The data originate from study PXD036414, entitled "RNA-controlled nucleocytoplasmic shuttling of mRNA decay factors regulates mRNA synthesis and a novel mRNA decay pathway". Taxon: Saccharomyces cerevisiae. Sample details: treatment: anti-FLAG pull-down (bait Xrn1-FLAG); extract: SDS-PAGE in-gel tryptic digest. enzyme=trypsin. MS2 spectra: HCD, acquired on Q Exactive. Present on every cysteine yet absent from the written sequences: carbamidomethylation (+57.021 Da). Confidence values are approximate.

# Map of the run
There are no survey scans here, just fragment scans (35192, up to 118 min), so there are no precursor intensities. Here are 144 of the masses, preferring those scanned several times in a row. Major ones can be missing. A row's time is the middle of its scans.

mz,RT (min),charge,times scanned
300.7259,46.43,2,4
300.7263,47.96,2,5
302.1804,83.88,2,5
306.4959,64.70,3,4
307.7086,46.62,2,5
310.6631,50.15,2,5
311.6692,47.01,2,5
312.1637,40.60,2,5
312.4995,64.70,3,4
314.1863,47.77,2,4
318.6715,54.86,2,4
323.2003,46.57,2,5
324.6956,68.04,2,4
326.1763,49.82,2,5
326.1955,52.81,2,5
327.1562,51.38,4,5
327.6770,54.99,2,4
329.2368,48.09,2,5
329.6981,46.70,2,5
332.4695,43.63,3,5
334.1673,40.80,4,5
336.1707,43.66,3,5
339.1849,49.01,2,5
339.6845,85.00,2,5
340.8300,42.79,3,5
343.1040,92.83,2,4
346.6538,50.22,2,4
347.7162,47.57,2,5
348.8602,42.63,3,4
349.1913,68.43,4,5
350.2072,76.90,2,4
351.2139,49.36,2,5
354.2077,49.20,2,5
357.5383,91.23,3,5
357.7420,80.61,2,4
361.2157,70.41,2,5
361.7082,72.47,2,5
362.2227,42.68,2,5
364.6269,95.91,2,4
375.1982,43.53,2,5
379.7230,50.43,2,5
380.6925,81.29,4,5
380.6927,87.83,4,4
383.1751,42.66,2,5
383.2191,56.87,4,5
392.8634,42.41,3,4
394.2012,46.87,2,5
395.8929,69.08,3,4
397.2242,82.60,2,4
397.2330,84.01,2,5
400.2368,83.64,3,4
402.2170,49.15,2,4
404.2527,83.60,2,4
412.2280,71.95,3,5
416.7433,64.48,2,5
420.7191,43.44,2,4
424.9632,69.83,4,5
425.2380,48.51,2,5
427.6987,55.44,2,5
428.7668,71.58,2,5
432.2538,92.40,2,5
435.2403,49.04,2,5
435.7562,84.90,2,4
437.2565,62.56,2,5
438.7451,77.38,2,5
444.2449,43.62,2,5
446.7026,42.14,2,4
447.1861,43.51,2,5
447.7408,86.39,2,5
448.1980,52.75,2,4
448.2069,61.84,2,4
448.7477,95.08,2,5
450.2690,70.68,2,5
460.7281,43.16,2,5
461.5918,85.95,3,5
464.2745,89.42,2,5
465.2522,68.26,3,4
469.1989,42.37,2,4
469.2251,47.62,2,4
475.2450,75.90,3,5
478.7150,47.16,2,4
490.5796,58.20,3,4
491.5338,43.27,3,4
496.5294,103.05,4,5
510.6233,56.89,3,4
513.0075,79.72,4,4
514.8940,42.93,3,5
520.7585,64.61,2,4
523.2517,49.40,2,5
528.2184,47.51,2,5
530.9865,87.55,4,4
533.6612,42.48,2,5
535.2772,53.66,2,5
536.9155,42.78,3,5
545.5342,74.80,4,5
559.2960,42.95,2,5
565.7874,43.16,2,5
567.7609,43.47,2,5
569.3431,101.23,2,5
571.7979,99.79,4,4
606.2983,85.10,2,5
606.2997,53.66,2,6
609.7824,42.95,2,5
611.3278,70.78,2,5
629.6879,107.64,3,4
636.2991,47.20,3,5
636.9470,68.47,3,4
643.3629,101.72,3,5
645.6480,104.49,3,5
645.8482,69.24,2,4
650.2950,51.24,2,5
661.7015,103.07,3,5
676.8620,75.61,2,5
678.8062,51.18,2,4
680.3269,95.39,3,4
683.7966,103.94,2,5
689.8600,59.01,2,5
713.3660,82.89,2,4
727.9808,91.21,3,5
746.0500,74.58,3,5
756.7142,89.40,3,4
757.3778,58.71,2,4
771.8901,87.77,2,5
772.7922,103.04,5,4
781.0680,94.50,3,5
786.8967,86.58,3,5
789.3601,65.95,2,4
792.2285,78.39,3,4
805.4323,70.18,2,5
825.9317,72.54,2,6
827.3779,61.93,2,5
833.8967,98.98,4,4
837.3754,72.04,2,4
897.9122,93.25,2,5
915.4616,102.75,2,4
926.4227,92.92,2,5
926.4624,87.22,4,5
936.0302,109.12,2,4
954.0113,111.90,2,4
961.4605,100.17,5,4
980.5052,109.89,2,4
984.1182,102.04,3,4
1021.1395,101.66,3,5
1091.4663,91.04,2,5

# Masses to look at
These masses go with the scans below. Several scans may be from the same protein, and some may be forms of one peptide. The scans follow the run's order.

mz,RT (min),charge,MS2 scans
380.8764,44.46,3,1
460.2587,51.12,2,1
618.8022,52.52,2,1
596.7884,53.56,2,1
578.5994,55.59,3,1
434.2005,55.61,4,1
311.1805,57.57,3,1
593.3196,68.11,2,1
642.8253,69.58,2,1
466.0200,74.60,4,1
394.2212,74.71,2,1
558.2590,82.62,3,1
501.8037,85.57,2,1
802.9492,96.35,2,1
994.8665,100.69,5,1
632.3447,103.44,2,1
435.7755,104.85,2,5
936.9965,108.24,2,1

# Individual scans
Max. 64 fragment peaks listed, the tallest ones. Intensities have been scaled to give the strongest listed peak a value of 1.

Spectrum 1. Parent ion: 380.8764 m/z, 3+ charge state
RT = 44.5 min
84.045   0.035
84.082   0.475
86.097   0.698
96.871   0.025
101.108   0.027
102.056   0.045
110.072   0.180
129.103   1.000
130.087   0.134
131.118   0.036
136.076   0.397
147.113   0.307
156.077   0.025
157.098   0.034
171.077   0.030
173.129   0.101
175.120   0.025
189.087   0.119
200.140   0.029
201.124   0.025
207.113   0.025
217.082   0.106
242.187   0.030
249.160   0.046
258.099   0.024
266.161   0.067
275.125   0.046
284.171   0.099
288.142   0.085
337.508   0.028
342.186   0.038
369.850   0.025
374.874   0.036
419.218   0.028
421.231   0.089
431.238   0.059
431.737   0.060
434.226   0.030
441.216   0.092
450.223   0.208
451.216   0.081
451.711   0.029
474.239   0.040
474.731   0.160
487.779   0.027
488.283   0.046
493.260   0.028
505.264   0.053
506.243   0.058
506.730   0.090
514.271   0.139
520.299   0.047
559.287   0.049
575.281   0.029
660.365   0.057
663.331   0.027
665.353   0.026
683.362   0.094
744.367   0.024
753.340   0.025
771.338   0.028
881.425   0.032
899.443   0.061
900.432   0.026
What it could be: {"LKSEYVHHK": 0.99}
Source protein: Eukaryotic translation initiation factor 5B (FUN12, P39730)
Annotation: y1 at 147.113; y2 at 284.171; y3 at 421.231; y4 at 520.299; y5 at 683.362; y5^2+ at 342.186; y7 at 899.443; y7^2+ at 450.223; y8^2+ at 514.271; b2 at 242.187; y1-18 at 129.103; y1-17 at 130.087; y2-18 at 266.161; y7-18 at 881.425; y7-18^2+ at 441.216; y8-18^2+ at 505.264; p-18^3+ at 374.874; SE-28 internal at 189.087; SE internal at 217.082; HH internal at 275.125; immonium E-18 at 84.045; immonium K-17 at 84.082; immonium L/I at 86.097; immonium K at 101.108; immonium E at 102.056; immonium H at 110.072; immonium Y at 136.076

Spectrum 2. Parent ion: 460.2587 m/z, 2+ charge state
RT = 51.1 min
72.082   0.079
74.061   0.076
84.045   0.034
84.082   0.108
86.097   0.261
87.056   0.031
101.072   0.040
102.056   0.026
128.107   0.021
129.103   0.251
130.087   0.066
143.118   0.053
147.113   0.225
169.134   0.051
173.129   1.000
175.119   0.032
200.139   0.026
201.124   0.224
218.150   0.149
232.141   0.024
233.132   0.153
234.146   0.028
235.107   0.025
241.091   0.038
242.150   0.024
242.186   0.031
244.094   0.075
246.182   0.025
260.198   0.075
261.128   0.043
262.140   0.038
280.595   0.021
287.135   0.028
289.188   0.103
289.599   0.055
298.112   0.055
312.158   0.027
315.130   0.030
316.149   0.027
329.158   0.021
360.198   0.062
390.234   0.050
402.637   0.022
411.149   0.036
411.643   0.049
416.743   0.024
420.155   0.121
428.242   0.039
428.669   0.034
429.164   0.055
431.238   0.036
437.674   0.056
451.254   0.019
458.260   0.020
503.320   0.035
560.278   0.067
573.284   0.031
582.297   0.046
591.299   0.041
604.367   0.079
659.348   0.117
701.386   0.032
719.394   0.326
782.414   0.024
What it could be: {"SIDTLKDK": 0.99}
Source protein: Eukaryotic translation initiation factor 5B (FUN12, P39730)
Annotation: y1 at 147.113; y2 at 262.140; y3 at 390.234; y4 at 503.320; y5 at 604.367; y6 at 719.394; y6^2+ at 360.198; y7^2+ at 416.743; b2 at 201.124; b3 at 316.149; y1-18 at 129.103; y1-17 at 130.087; y6-18 at 701.386; a2 at 173.129; p-18^2+ at 451.254; LK internal at 242.186; DTLK internal at 458.260; immonium T at 74.061; immonium K-17 at 84.082; immonium L/I at 86.097

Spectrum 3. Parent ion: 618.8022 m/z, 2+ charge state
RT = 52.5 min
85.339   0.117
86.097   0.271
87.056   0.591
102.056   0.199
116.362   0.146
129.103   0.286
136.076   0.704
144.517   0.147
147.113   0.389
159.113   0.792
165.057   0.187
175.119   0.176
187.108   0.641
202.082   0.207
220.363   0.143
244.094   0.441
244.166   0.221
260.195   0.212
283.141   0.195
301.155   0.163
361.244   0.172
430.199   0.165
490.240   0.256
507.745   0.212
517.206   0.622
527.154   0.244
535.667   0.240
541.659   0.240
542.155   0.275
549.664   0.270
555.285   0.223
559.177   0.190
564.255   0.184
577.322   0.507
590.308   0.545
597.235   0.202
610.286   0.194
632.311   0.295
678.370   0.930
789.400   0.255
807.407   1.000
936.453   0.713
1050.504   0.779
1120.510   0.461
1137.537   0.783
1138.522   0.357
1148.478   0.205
What it could be: {"VSNEETSETIK": 0.99}
Source protein: Threonine synthase (THR4, P16120)
Annotation: y1 at 147.113; y2 at 260.195; y3 at 361.244; y5 at 577.322; y6 at 678.370; y7 at 807.407; y8 at 936.453; y9 at 1050.504; y10 at 1137.537; b2 at 187.108; b3 at 301.155; b4 at 430.199; y1-18 at 129.103; y7-18 at 789.400; y10-17 at 1120.510; b3-18 at 283.141; a2 at 159.113; p-17^2+ at 610.286; SN internal at 202.082; NE internal at 244.094; immonium L/I at 86.097; immonium N at 87.056; immonium E at 102.056

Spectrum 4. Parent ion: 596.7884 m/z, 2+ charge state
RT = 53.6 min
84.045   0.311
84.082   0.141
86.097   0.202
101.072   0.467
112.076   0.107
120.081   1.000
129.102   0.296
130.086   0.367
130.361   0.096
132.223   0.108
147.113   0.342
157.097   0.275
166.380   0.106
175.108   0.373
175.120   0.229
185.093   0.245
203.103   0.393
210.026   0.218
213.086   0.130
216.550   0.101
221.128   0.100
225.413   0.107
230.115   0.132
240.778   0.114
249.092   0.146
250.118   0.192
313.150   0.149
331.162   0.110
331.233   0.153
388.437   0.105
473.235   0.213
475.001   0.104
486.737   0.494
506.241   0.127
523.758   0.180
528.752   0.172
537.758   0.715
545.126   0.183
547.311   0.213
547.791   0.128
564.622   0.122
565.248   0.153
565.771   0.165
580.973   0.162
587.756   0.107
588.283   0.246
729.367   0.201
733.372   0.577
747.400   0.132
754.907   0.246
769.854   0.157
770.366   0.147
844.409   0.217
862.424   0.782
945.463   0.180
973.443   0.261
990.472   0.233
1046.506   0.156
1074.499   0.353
What it could be: {"TTQEN[+0.9840]ASEAIK": 0.95}
Source protein: Eukaryotic translation initiation factor 5B (FUN12, P39730)
Annotation: y1 at 147.113; y3 at 331.233; y5 at 547.311; y7 at 733.372; y8 at 862.424; y9 at 990.472; b2 at 203.103; b3 at 331.162; y1-18 at 129.102; y1-17 at 130.086; y8-18 at 844.409; y9-17 at 973.443; y9-18^2+ at 486.737; y10-17 at 1074.499; b2-18 at 185.093; b3-18 at 313.150; a2 at 175.108; TQ internal at 230.115; immonium E-18 at 84.045; immonium K-17 at 84.082; immonium L/I at 86.097; immonium Q at 101.072

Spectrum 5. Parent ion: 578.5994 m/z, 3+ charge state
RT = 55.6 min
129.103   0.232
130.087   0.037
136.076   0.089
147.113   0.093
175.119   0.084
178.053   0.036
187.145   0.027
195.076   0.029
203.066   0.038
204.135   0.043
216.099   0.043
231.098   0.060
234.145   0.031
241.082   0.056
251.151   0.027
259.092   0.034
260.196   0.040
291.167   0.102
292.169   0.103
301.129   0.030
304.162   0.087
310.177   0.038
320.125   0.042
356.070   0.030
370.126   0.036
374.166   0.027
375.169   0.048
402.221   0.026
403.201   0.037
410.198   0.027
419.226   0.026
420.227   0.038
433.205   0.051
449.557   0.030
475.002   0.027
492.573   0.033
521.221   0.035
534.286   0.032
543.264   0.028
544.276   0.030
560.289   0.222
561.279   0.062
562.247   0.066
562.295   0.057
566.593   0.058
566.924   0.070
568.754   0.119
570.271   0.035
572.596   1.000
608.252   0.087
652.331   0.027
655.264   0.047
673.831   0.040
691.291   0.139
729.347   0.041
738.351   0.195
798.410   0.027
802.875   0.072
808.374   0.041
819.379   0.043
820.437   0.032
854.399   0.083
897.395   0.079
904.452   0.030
What it could be: {"EEEERLEKEEEER": 0.99}
Source protein: Eukaryotic translation initiation factor 5B (FUN12, P39730)
Annotation: y1 at 175.119; y2 at 304.162; y3 at 433.205; y4 at 562.247; y5 at 691.291; y6 at 819.379; y6^2+ at 410.198; y10^2+ at 673.831; y10^3+ at 449.557; y11^2+ at 738.351; y11^3+ at 492.573; y12^2+ at 802.875; b2 at 259.092; y11-18^2+ at 729.347; b2-18 at 241.082; b3-18 at 370.126; b5-18 at 655.264; b7-18 at 897.395; a2 at 231.098; p-18^3+ at 572.596

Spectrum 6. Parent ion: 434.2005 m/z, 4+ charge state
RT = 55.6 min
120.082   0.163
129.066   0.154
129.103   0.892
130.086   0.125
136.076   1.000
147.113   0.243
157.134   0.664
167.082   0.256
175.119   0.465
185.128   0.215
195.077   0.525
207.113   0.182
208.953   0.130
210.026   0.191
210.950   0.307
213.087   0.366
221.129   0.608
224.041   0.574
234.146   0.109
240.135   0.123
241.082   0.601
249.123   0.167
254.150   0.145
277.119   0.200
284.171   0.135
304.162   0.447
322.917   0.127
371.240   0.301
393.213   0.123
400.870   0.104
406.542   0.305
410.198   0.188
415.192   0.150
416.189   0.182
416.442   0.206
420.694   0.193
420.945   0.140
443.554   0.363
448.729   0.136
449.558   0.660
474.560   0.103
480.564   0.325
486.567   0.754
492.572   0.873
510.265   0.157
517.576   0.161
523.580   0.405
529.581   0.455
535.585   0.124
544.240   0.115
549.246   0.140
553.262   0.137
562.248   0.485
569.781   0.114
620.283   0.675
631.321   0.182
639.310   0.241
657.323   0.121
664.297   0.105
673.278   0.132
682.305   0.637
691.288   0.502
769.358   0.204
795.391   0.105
The same neutral mass as scan 5, in a different charge state and at about the same time. Shared peaks include scan 5's y1, y2, y4, y5, y6^2+, y10^3+ and y11^3+.
What it could be: {"EEEERLEKEEEER": 0.99}
Source protein: Eukaryotic translation initiation factor 5B (FUN12, P39730)
Annotation: y1 at 175.119; y2 at 304.162; y4 at 562.248; y5 at 691.288; y6^2+ at 410.198; y9^3+ at 406.542; y10^3+ at 449.558; y11^3+ at 492.572; y12^3+ at 535.585; b5 at 673.278; y3-18 at 415.192; y4-18 at 544.240; b2-18 at 241.082

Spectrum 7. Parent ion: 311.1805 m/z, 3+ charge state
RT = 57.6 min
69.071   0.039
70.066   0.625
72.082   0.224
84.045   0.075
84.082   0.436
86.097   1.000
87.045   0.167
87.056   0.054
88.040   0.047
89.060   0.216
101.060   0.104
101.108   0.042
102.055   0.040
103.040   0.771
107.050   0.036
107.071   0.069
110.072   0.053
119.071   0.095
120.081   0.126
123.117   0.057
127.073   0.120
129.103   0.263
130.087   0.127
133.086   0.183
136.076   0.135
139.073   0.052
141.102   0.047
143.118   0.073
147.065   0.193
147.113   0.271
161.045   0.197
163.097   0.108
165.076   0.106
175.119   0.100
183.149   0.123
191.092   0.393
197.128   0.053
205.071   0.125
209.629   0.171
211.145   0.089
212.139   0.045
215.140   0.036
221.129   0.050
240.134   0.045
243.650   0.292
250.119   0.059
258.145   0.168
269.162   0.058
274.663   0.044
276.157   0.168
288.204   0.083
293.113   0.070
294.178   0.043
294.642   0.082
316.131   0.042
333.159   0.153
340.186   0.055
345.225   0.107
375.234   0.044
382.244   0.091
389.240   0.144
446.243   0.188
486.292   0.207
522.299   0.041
What it could be: {"KM[+15.9949]GLPIEK": 0.99}
Source protein: Threonine synthase (THR4, P16120)
Annotation: y1 at 147.113; y2 at 276.157; y3 at 389.240; y4 at 486.292; y4^2+ at 243.650; b3 at 333.159; b4 at 446.243; y1-18 at 129.103; y1-17 at 130.087; y2-18 at 258.145; b2-64 at 212.139; b3-64 at 269.162; b3-17 at 316.131; b4-64 at 382.244; a1 at 101.108; PIE internal at 340.186; immonium P at 70.066; immonium E-18 at 84.045; immonium K-17 at 84.082; immonium L/I at 86.097; immonium E at 102.055

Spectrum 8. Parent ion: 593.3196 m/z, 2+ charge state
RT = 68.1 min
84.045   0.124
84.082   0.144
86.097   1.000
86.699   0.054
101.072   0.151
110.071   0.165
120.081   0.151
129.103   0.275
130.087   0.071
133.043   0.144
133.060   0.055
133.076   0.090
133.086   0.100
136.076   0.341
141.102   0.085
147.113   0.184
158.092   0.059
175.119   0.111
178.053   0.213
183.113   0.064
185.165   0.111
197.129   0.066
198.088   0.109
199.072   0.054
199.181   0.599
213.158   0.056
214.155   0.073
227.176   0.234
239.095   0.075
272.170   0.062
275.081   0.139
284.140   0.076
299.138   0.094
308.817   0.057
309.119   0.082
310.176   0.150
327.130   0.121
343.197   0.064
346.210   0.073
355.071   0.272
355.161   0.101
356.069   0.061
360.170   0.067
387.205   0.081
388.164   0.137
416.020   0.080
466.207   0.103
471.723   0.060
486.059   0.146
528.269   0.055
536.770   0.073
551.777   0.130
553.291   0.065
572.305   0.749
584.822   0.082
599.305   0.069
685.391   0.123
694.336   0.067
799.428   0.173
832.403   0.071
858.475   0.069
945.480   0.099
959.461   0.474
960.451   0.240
What it could be: {"IICNLPEQAK": 0.99}
Source protein: mRNA transport regulator MTR10 (MTR10, Q99189)
Annotation: y1 at 147.113; y3 at 346.210; y5 at 572.305; y6 at 685.391; y6^2+ at 343.197; y7 at 799.428; y8 at 959.461; y9^2+ at 536.770; b2 at 227.176; b3 at 387.205; y1-18 at 129.103; y1-17 at 130.087; y8-17^2+ at 471.723; y9-17^2+ at 528.269; a2 at 199.181; CN internal at 275.081; PEQ internal at 355.161; ICN internal at 388.164; immonium E-18 at 84.045; immonium K-17 at 84.082; immonium L/I at 86.097; immonium Q at 101.072; immonium C(cam) at 133.043

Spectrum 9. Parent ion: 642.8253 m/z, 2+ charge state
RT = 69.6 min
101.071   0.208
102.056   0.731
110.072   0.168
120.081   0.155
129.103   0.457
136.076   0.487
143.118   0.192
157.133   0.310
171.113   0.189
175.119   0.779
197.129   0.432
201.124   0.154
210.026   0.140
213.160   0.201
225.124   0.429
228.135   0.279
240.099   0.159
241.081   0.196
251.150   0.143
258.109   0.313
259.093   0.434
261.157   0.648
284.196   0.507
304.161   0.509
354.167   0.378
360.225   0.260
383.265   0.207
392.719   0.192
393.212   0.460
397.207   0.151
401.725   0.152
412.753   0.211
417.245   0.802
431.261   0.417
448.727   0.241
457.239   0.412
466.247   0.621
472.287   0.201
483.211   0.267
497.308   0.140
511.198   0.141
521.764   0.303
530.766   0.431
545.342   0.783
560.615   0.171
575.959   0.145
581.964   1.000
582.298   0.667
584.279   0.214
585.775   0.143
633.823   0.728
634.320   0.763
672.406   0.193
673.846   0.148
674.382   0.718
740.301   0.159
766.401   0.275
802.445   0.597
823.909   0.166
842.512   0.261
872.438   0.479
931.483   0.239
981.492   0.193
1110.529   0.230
What it could be: {"[-17.0265]-QLEEQEKLER": 0.99}
Source protein: Eukaryotic translation initiation factor 5B (FUN12, P39730)
Annotation: y1 at 175.119; y2 at 304.161; y3 at 417.245; y4 at 545.342; y5 at 674.382; y6 at 802.445; y6^2+ at 401.725; y7 at 931.483; y7^2+ at 466.247; y8^2+ at 530.766; b2 at 225.124; b3 at 354.167; b4 at 483.211; b6 at 740.301; b8 at 981.492; b9 at 1110.529; y6-18^2+ at 392.719; y6-17^2+ at 393.212; y7-18^2+ at 457.239; y8-18^2+ at 521.764; a2 at 197.129; p-18^2+ at 633.823; p-17^2+ at 634.320; EQ-18 internal at 240.099; EE-18 internal at 241.081; EQ internal at 258.109; EE internal at 259.093; immonium Q at 101.071; immonium E at 102.056

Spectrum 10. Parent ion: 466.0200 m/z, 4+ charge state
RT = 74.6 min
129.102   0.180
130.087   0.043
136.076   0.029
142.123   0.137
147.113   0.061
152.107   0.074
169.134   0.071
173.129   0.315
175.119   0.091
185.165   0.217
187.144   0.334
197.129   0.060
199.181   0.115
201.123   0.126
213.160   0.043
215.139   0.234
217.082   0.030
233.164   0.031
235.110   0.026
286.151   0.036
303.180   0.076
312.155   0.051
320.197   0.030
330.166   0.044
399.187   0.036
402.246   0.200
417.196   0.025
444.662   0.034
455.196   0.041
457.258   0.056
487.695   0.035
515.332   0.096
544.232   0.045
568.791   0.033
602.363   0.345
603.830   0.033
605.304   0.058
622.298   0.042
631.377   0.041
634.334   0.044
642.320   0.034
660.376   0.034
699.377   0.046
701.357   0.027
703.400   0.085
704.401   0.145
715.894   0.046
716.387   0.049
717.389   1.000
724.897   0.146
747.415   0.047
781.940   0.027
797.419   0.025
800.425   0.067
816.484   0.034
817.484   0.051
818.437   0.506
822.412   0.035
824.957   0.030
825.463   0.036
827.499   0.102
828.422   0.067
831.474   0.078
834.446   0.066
What it could be: {"VISLEINHQPVQEVKK": 0.90}
Source protein: Eukaryotic translation initiation factor 5B (FUN12, P39730)
Annotation: y1 at 147.113; y5 at 631.377; y7 at 827.499; y10^2+ at 603.830; y11^2+ at 660.376; y12^2+ at 724.897; y14^2+ at 824.957; b2 at 213.160; y1-18 at 129.102; y1-17 at 130.087; y12-18^2+ at 715.894; y12-17^2+ at 716.387; a2 at 185.165; y14^2+ isotope at 825.463

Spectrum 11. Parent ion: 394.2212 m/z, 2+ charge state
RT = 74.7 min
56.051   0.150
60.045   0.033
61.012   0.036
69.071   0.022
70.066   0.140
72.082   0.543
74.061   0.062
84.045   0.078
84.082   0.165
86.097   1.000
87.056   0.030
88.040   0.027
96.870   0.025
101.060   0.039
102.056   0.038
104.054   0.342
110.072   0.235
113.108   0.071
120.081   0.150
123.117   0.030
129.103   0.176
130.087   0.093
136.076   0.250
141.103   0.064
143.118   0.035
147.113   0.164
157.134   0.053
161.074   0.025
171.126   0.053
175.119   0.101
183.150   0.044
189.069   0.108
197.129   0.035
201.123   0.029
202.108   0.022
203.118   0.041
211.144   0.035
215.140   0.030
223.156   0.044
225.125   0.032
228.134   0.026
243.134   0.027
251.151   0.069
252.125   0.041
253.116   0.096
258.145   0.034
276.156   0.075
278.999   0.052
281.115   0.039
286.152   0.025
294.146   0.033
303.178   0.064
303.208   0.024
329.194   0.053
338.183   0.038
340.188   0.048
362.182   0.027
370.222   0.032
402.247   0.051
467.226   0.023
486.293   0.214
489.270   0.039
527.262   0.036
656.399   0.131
Compared with scan 7, the neutral mass is about 144.09 Da lighter. The peaks in common include scan 7's y1, y2 and y4. Moved by the same mass: that scan's b3 to 189.069 (b2 here).
What it could be: {"MGLPIEK": 0.90}
Source protein: Threonine synthase (THR4, P16120)
Annotation: y1 at 147.113; y2 at 276.156; y4 at 486.293; y6 at 656.399; b2 at 189.069; y1-18 at 129.103; y1-17 at 130.087; y2-18 at 258.145; a2 at 161.074; PIE internal at 340.188; immonium P at 70.066; immonium E-18 at 84.045; immonium K-17 at 84.082; immonium L/I at 86.097; immonium E at 102.056; immonium M at 104.054

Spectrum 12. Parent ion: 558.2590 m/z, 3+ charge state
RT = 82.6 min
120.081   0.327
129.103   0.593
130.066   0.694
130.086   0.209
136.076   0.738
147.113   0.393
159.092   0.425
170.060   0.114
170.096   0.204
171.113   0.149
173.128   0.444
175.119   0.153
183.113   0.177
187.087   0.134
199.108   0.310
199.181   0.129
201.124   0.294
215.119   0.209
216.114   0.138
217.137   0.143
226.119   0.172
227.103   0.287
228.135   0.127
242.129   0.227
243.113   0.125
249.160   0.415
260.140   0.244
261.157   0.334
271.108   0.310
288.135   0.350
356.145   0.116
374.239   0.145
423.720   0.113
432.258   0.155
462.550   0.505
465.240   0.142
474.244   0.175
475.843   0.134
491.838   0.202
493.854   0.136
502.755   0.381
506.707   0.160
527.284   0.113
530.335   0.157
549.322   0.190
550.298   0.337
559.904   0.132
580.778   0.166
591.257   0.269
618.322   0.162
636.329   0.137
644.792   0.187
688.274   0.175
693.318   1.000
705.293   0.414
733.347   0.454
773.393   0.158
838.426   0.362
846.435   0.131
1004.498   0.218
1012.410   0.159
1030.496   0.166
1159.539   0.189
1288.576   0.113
What it could be: {"WTPEEGAEHFDINK": 0.99}
Source protein: PAB1-binding protein 1 (PBP1, P53297)
Annotation: y1 at 147.113; y2 at 261.157; y3 at 374.239; y5 at 636.329; y6 at 773.393; y9 at 1030.496; y10 at 1159.539; y11 at 1288.576; y11^2+ at 644.792; y12^2+ at 693.318; y12^3+ at 462.550; b2 at 288.135; y1-18 at 129.103; y1-17 at 130.086; y5-18 at 618.322; a2 at 260.140; PEE internal at 356.145; immonium F at 120.081; immonium W at 159.092

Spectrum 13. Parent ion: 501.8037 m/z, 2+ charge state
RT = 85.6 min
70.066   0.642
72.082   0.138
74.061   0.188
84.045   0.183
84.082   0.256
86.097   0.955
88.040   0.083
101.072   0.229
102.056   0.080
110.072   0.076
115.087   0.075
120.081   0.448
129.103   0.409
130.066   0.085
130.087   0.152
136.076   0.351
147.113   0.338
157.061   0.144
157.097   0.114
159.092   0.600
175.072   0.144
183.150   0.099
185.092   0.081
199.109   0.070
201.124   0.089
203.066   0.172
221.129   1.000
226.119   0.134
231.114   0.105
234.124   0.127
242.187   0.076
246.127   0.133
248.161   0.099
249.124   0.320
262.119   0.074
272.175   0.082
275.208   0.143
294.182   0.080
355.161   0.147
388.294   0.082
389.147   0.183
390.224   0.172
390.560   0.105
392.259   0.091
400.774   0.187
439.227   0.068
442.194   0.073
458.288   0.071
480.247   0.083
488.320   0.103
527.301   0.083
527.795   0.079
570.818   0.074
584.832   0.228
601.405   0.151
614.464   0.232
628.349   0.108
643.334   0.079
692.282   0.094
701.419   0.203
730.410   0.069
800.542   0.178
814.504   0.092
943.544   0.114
What it could be: {"SDWLLLKK": 0.99}
Source protein: Eukaryotic translation initiation factor 5B (FUN12, P39730)
Annotation: y1 at 147.113; y2 at 275.208; y3 at 388.294; y5 at 614.464; y6 at 800.542; y6^2+ at 400.774; y7^2+ at 458.288; b2 at 203.066; b3 at 389.147; y1-18 at 129.103; y1-17 at 130.087; y6-17^2+ at 392.259; a2 at 175.072; immonium K-17 at 84.082; immonium L/I at 86.097; immonium D at 88.040; immonium W at 159.092

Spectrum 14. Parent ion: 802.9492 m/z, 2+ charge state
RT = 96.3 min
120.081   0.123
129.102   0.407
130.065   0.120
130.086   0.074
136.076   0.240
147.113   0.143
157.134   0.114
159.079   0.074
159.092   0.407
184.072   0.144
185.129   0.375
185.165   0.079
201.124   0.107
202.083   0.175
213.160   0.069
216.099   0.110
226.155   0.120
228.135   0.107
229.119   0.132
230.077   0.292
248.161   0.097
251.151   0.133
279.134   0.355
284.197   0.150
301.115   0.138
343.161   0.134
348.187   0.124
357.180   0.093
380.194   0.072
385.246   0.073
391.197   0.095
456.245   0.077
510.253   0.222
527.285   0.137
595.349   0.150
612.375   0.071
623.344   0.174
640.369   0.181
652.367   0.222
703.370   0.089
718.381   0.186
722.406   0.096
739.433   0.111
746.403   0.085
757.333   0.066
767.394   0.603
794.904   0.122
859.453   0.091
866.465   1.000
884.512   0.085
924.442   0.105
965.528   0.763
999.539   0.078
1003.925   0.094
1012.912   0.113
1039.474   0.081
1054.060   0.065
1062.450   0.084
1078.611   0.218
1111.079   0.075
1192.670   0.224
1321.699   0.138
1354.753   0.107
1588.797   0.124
What it could be: {"IHELIDPIAEDVLK": 0.90}
Source protein: mRNA transport regulator MTR10 (MTR10, Q99189)
Annotation: y1 at 147.113; y8 at 884.512; y9 at 999.539; y12 at 1354.753; y13^2+ at 746.403; b2 at 251.151; b3 at 380.194; y1-18 at 129.102; y1-17 at 130.086

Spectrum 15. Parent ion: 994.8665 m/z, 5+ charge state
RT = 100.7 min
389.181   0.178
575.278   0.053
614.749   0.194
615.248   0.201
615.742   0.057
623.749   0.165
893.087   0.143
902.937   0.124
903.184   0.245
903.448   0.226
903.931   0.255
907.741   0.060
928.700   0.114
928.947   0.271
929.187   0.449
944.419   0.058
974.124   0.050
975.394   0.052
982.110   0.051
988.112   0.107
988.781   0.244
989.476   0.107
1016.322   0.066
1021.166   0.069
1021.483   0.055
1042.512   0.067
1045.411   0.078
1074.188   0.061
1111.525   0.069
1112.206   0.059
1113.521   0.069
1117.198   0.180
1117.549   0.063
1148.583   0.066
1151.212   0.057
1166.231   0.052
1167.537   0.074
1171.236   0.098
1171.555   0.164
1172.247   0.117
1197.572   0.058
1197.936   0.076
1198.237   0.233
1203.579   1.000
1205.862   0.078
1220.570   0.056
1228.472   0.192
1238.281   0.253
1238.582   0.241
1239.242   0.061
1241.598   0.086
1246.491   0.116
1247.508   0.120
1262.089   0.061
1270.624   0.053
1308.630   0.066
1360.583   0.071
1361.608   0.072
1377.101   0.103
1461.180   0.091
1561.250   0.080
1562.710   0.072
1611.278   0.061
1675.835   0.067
What it could be: none found

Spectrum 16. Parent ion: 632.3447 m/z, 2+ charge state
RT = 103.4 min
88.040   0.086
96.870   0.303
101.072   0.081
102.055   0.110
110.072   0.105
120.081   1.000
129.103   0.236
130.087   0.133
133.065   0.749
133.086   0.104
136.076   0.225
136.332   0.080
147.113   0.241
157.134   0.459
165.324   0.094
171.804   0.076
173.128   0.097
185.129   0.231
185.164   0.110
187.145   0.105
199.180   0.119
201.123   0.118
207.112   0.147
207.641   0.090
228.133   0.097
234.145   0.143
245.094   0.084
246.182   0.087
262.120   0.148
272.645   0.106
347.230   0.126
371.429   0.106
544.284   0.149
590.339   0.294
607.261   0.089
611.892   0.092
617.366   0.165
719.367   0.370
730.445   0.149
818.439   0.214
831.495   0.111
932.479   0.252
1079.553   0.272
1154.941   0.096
What it could be: {"ALFNVEGWSIK": 0.90}
Source protein: 25S rRNA (adenine(645)-N(1))-methyltransferase (RRP8, P38961)
Annotation: y1 at 147.113; y3 at 347.230; y5 at 590.339; y6 at 719.367; y7 at 818.439; y8 at 932.479; y9 at 1079.553; b2 at 185.129; y1-18 at 129.103; y1-17 at 130.087; a2 at 157.134; SI-28 internal at 173.128; SI internal at 201.123; FN internal at 262.120; immonium E at 102.055; immonium F at 120.081

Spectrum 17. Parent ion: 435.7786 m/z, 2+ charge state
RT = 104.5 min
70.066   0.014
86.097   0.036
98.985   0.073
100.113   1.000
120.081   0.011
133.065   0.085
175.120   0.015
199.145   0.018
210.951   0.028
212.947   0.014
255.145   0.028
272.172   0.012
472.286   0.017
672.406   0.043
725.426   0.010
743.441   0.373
What it could be: no peptide assigned

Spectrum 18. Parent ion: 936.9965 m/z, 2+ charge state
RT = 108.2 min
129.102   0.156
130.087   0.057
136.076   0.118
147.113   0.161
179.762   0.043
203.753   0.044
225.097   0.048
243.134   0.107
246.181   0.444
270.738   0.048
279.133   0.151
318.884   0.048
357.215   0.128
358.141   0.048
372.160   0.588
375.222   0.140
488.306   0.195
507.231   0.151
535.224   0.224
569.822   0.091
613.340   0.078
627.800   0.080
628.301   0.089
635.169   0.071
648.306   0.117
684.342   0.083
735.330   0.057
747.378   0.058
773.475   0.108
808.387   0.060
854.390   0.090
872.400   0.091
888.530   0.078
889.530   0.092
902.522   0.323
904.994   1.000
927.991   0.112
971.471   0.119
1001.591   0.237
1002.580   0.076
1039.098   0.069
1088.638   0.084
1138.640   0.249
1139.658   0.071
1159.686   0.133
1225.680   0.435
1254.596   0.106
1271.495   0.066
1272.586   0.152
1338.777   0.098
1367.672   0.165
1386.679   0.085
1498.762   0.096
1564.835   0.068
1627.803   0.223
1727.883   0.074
What it could be: {"[-17.0265]-QLM[+15.9949]YLSHVEATILEVK": 0.99}
Source protein: Eukaryotic translation initiation factor 5B (FUN12, P39730)
Annotation: y1 at 147.113; y2 at 246.181; y3 at 375.222; y4 at 488.306; y7 at 773.475; y8 at 902.522; y9 at 1001.591; y10 at 1138.640; y10^2+ at 569.822; y11 at 1225.680; y11^2+ at 613.340; y12 at 1338.777; b3 at 372.160; b4 at 535.224; b5 at 648.306; b6 at 735.330; b7 at 872.400; b8 at 971.471; b11 at 1272.586; b13 at 1498.762; b14 at 1627.803; y1-18 at 129.102; y1-17 at 130.087; y3-18 at 357.215; b7-18 at 854.390; b11-18 at 1254.596; b11-18^2+ at 627.800; b12-18 at 1367.672; b12-18^2+ at 684.342; a4 at 507.231; p-64^2+ at 904.994; p-18^2+ at 927.991; SH internal at 225.097; LE internal at 243.134; immonium Y at 136.076; b11-18^2+ isotope at 628.301

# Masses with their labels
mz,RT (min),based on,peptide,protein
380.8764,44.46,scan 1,LKSEYVHHK,FUN12
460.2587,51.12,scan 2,SIDTLKDK,FUN12
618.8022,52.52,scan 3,VSNEETSETIK,THR4
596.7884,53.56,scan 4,TTQEN[+0.9840]ASEAIK,FUN12
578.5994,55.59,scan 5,EEEERLEKEEEER,FUN12
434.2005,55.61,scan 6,EEEERLEKEEEER,FUN12
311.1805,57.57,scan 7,KM[+15.9949]GLPIEK,THR4
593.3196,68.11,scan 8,IICNLPEQAK,MTR10
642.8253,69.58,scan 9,[-17.0265]-QLEEQEKLER,FUN12
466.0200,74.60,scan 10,VISLEINHQPVQEVKK,FUN12
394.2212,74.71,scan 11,MGLPIEK,THR4
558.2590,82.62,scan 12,WTPEEGAEHFDINK,PBP1
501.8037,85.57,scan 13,SDWLLLKK,FUN12
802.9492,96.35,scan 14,IHELIDPIAEDVLK,MTR10
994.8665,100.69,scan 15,not assigned,-
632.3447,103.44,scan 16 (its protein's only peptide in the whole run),ALFNVEGWSIK,RRP8 (rests on one peptide)
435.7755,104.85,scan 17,not assigned,-
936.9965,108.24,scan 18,[-17.0265]-QLM[+15.9949]YLSHVEATILEVK,FUN12

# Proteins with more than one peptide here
- Scans 1, 2, 4, 5, 6, 9, 10, 13 and 18: 8 peptides of Eukaryotic translation initiation factor 5B (FUN12, P39730). These scans cover residues 182-204, 288-298, 623-638, 689-697, 917-932, 971-978 and 987-994 of its 1002 residues.
- Scans 3, 7 and 11: 3 peptides of Threonine synthase (THR4, P16120). These scans cover residues 290-297 and 395-405 of its 514 residues.
- Scans 8 and 14: 2 peptides of mRNA transport regulator MTR10 (MTR10, Q99189). These scans cover residues 167-180 and 476-485 of its 972 residues.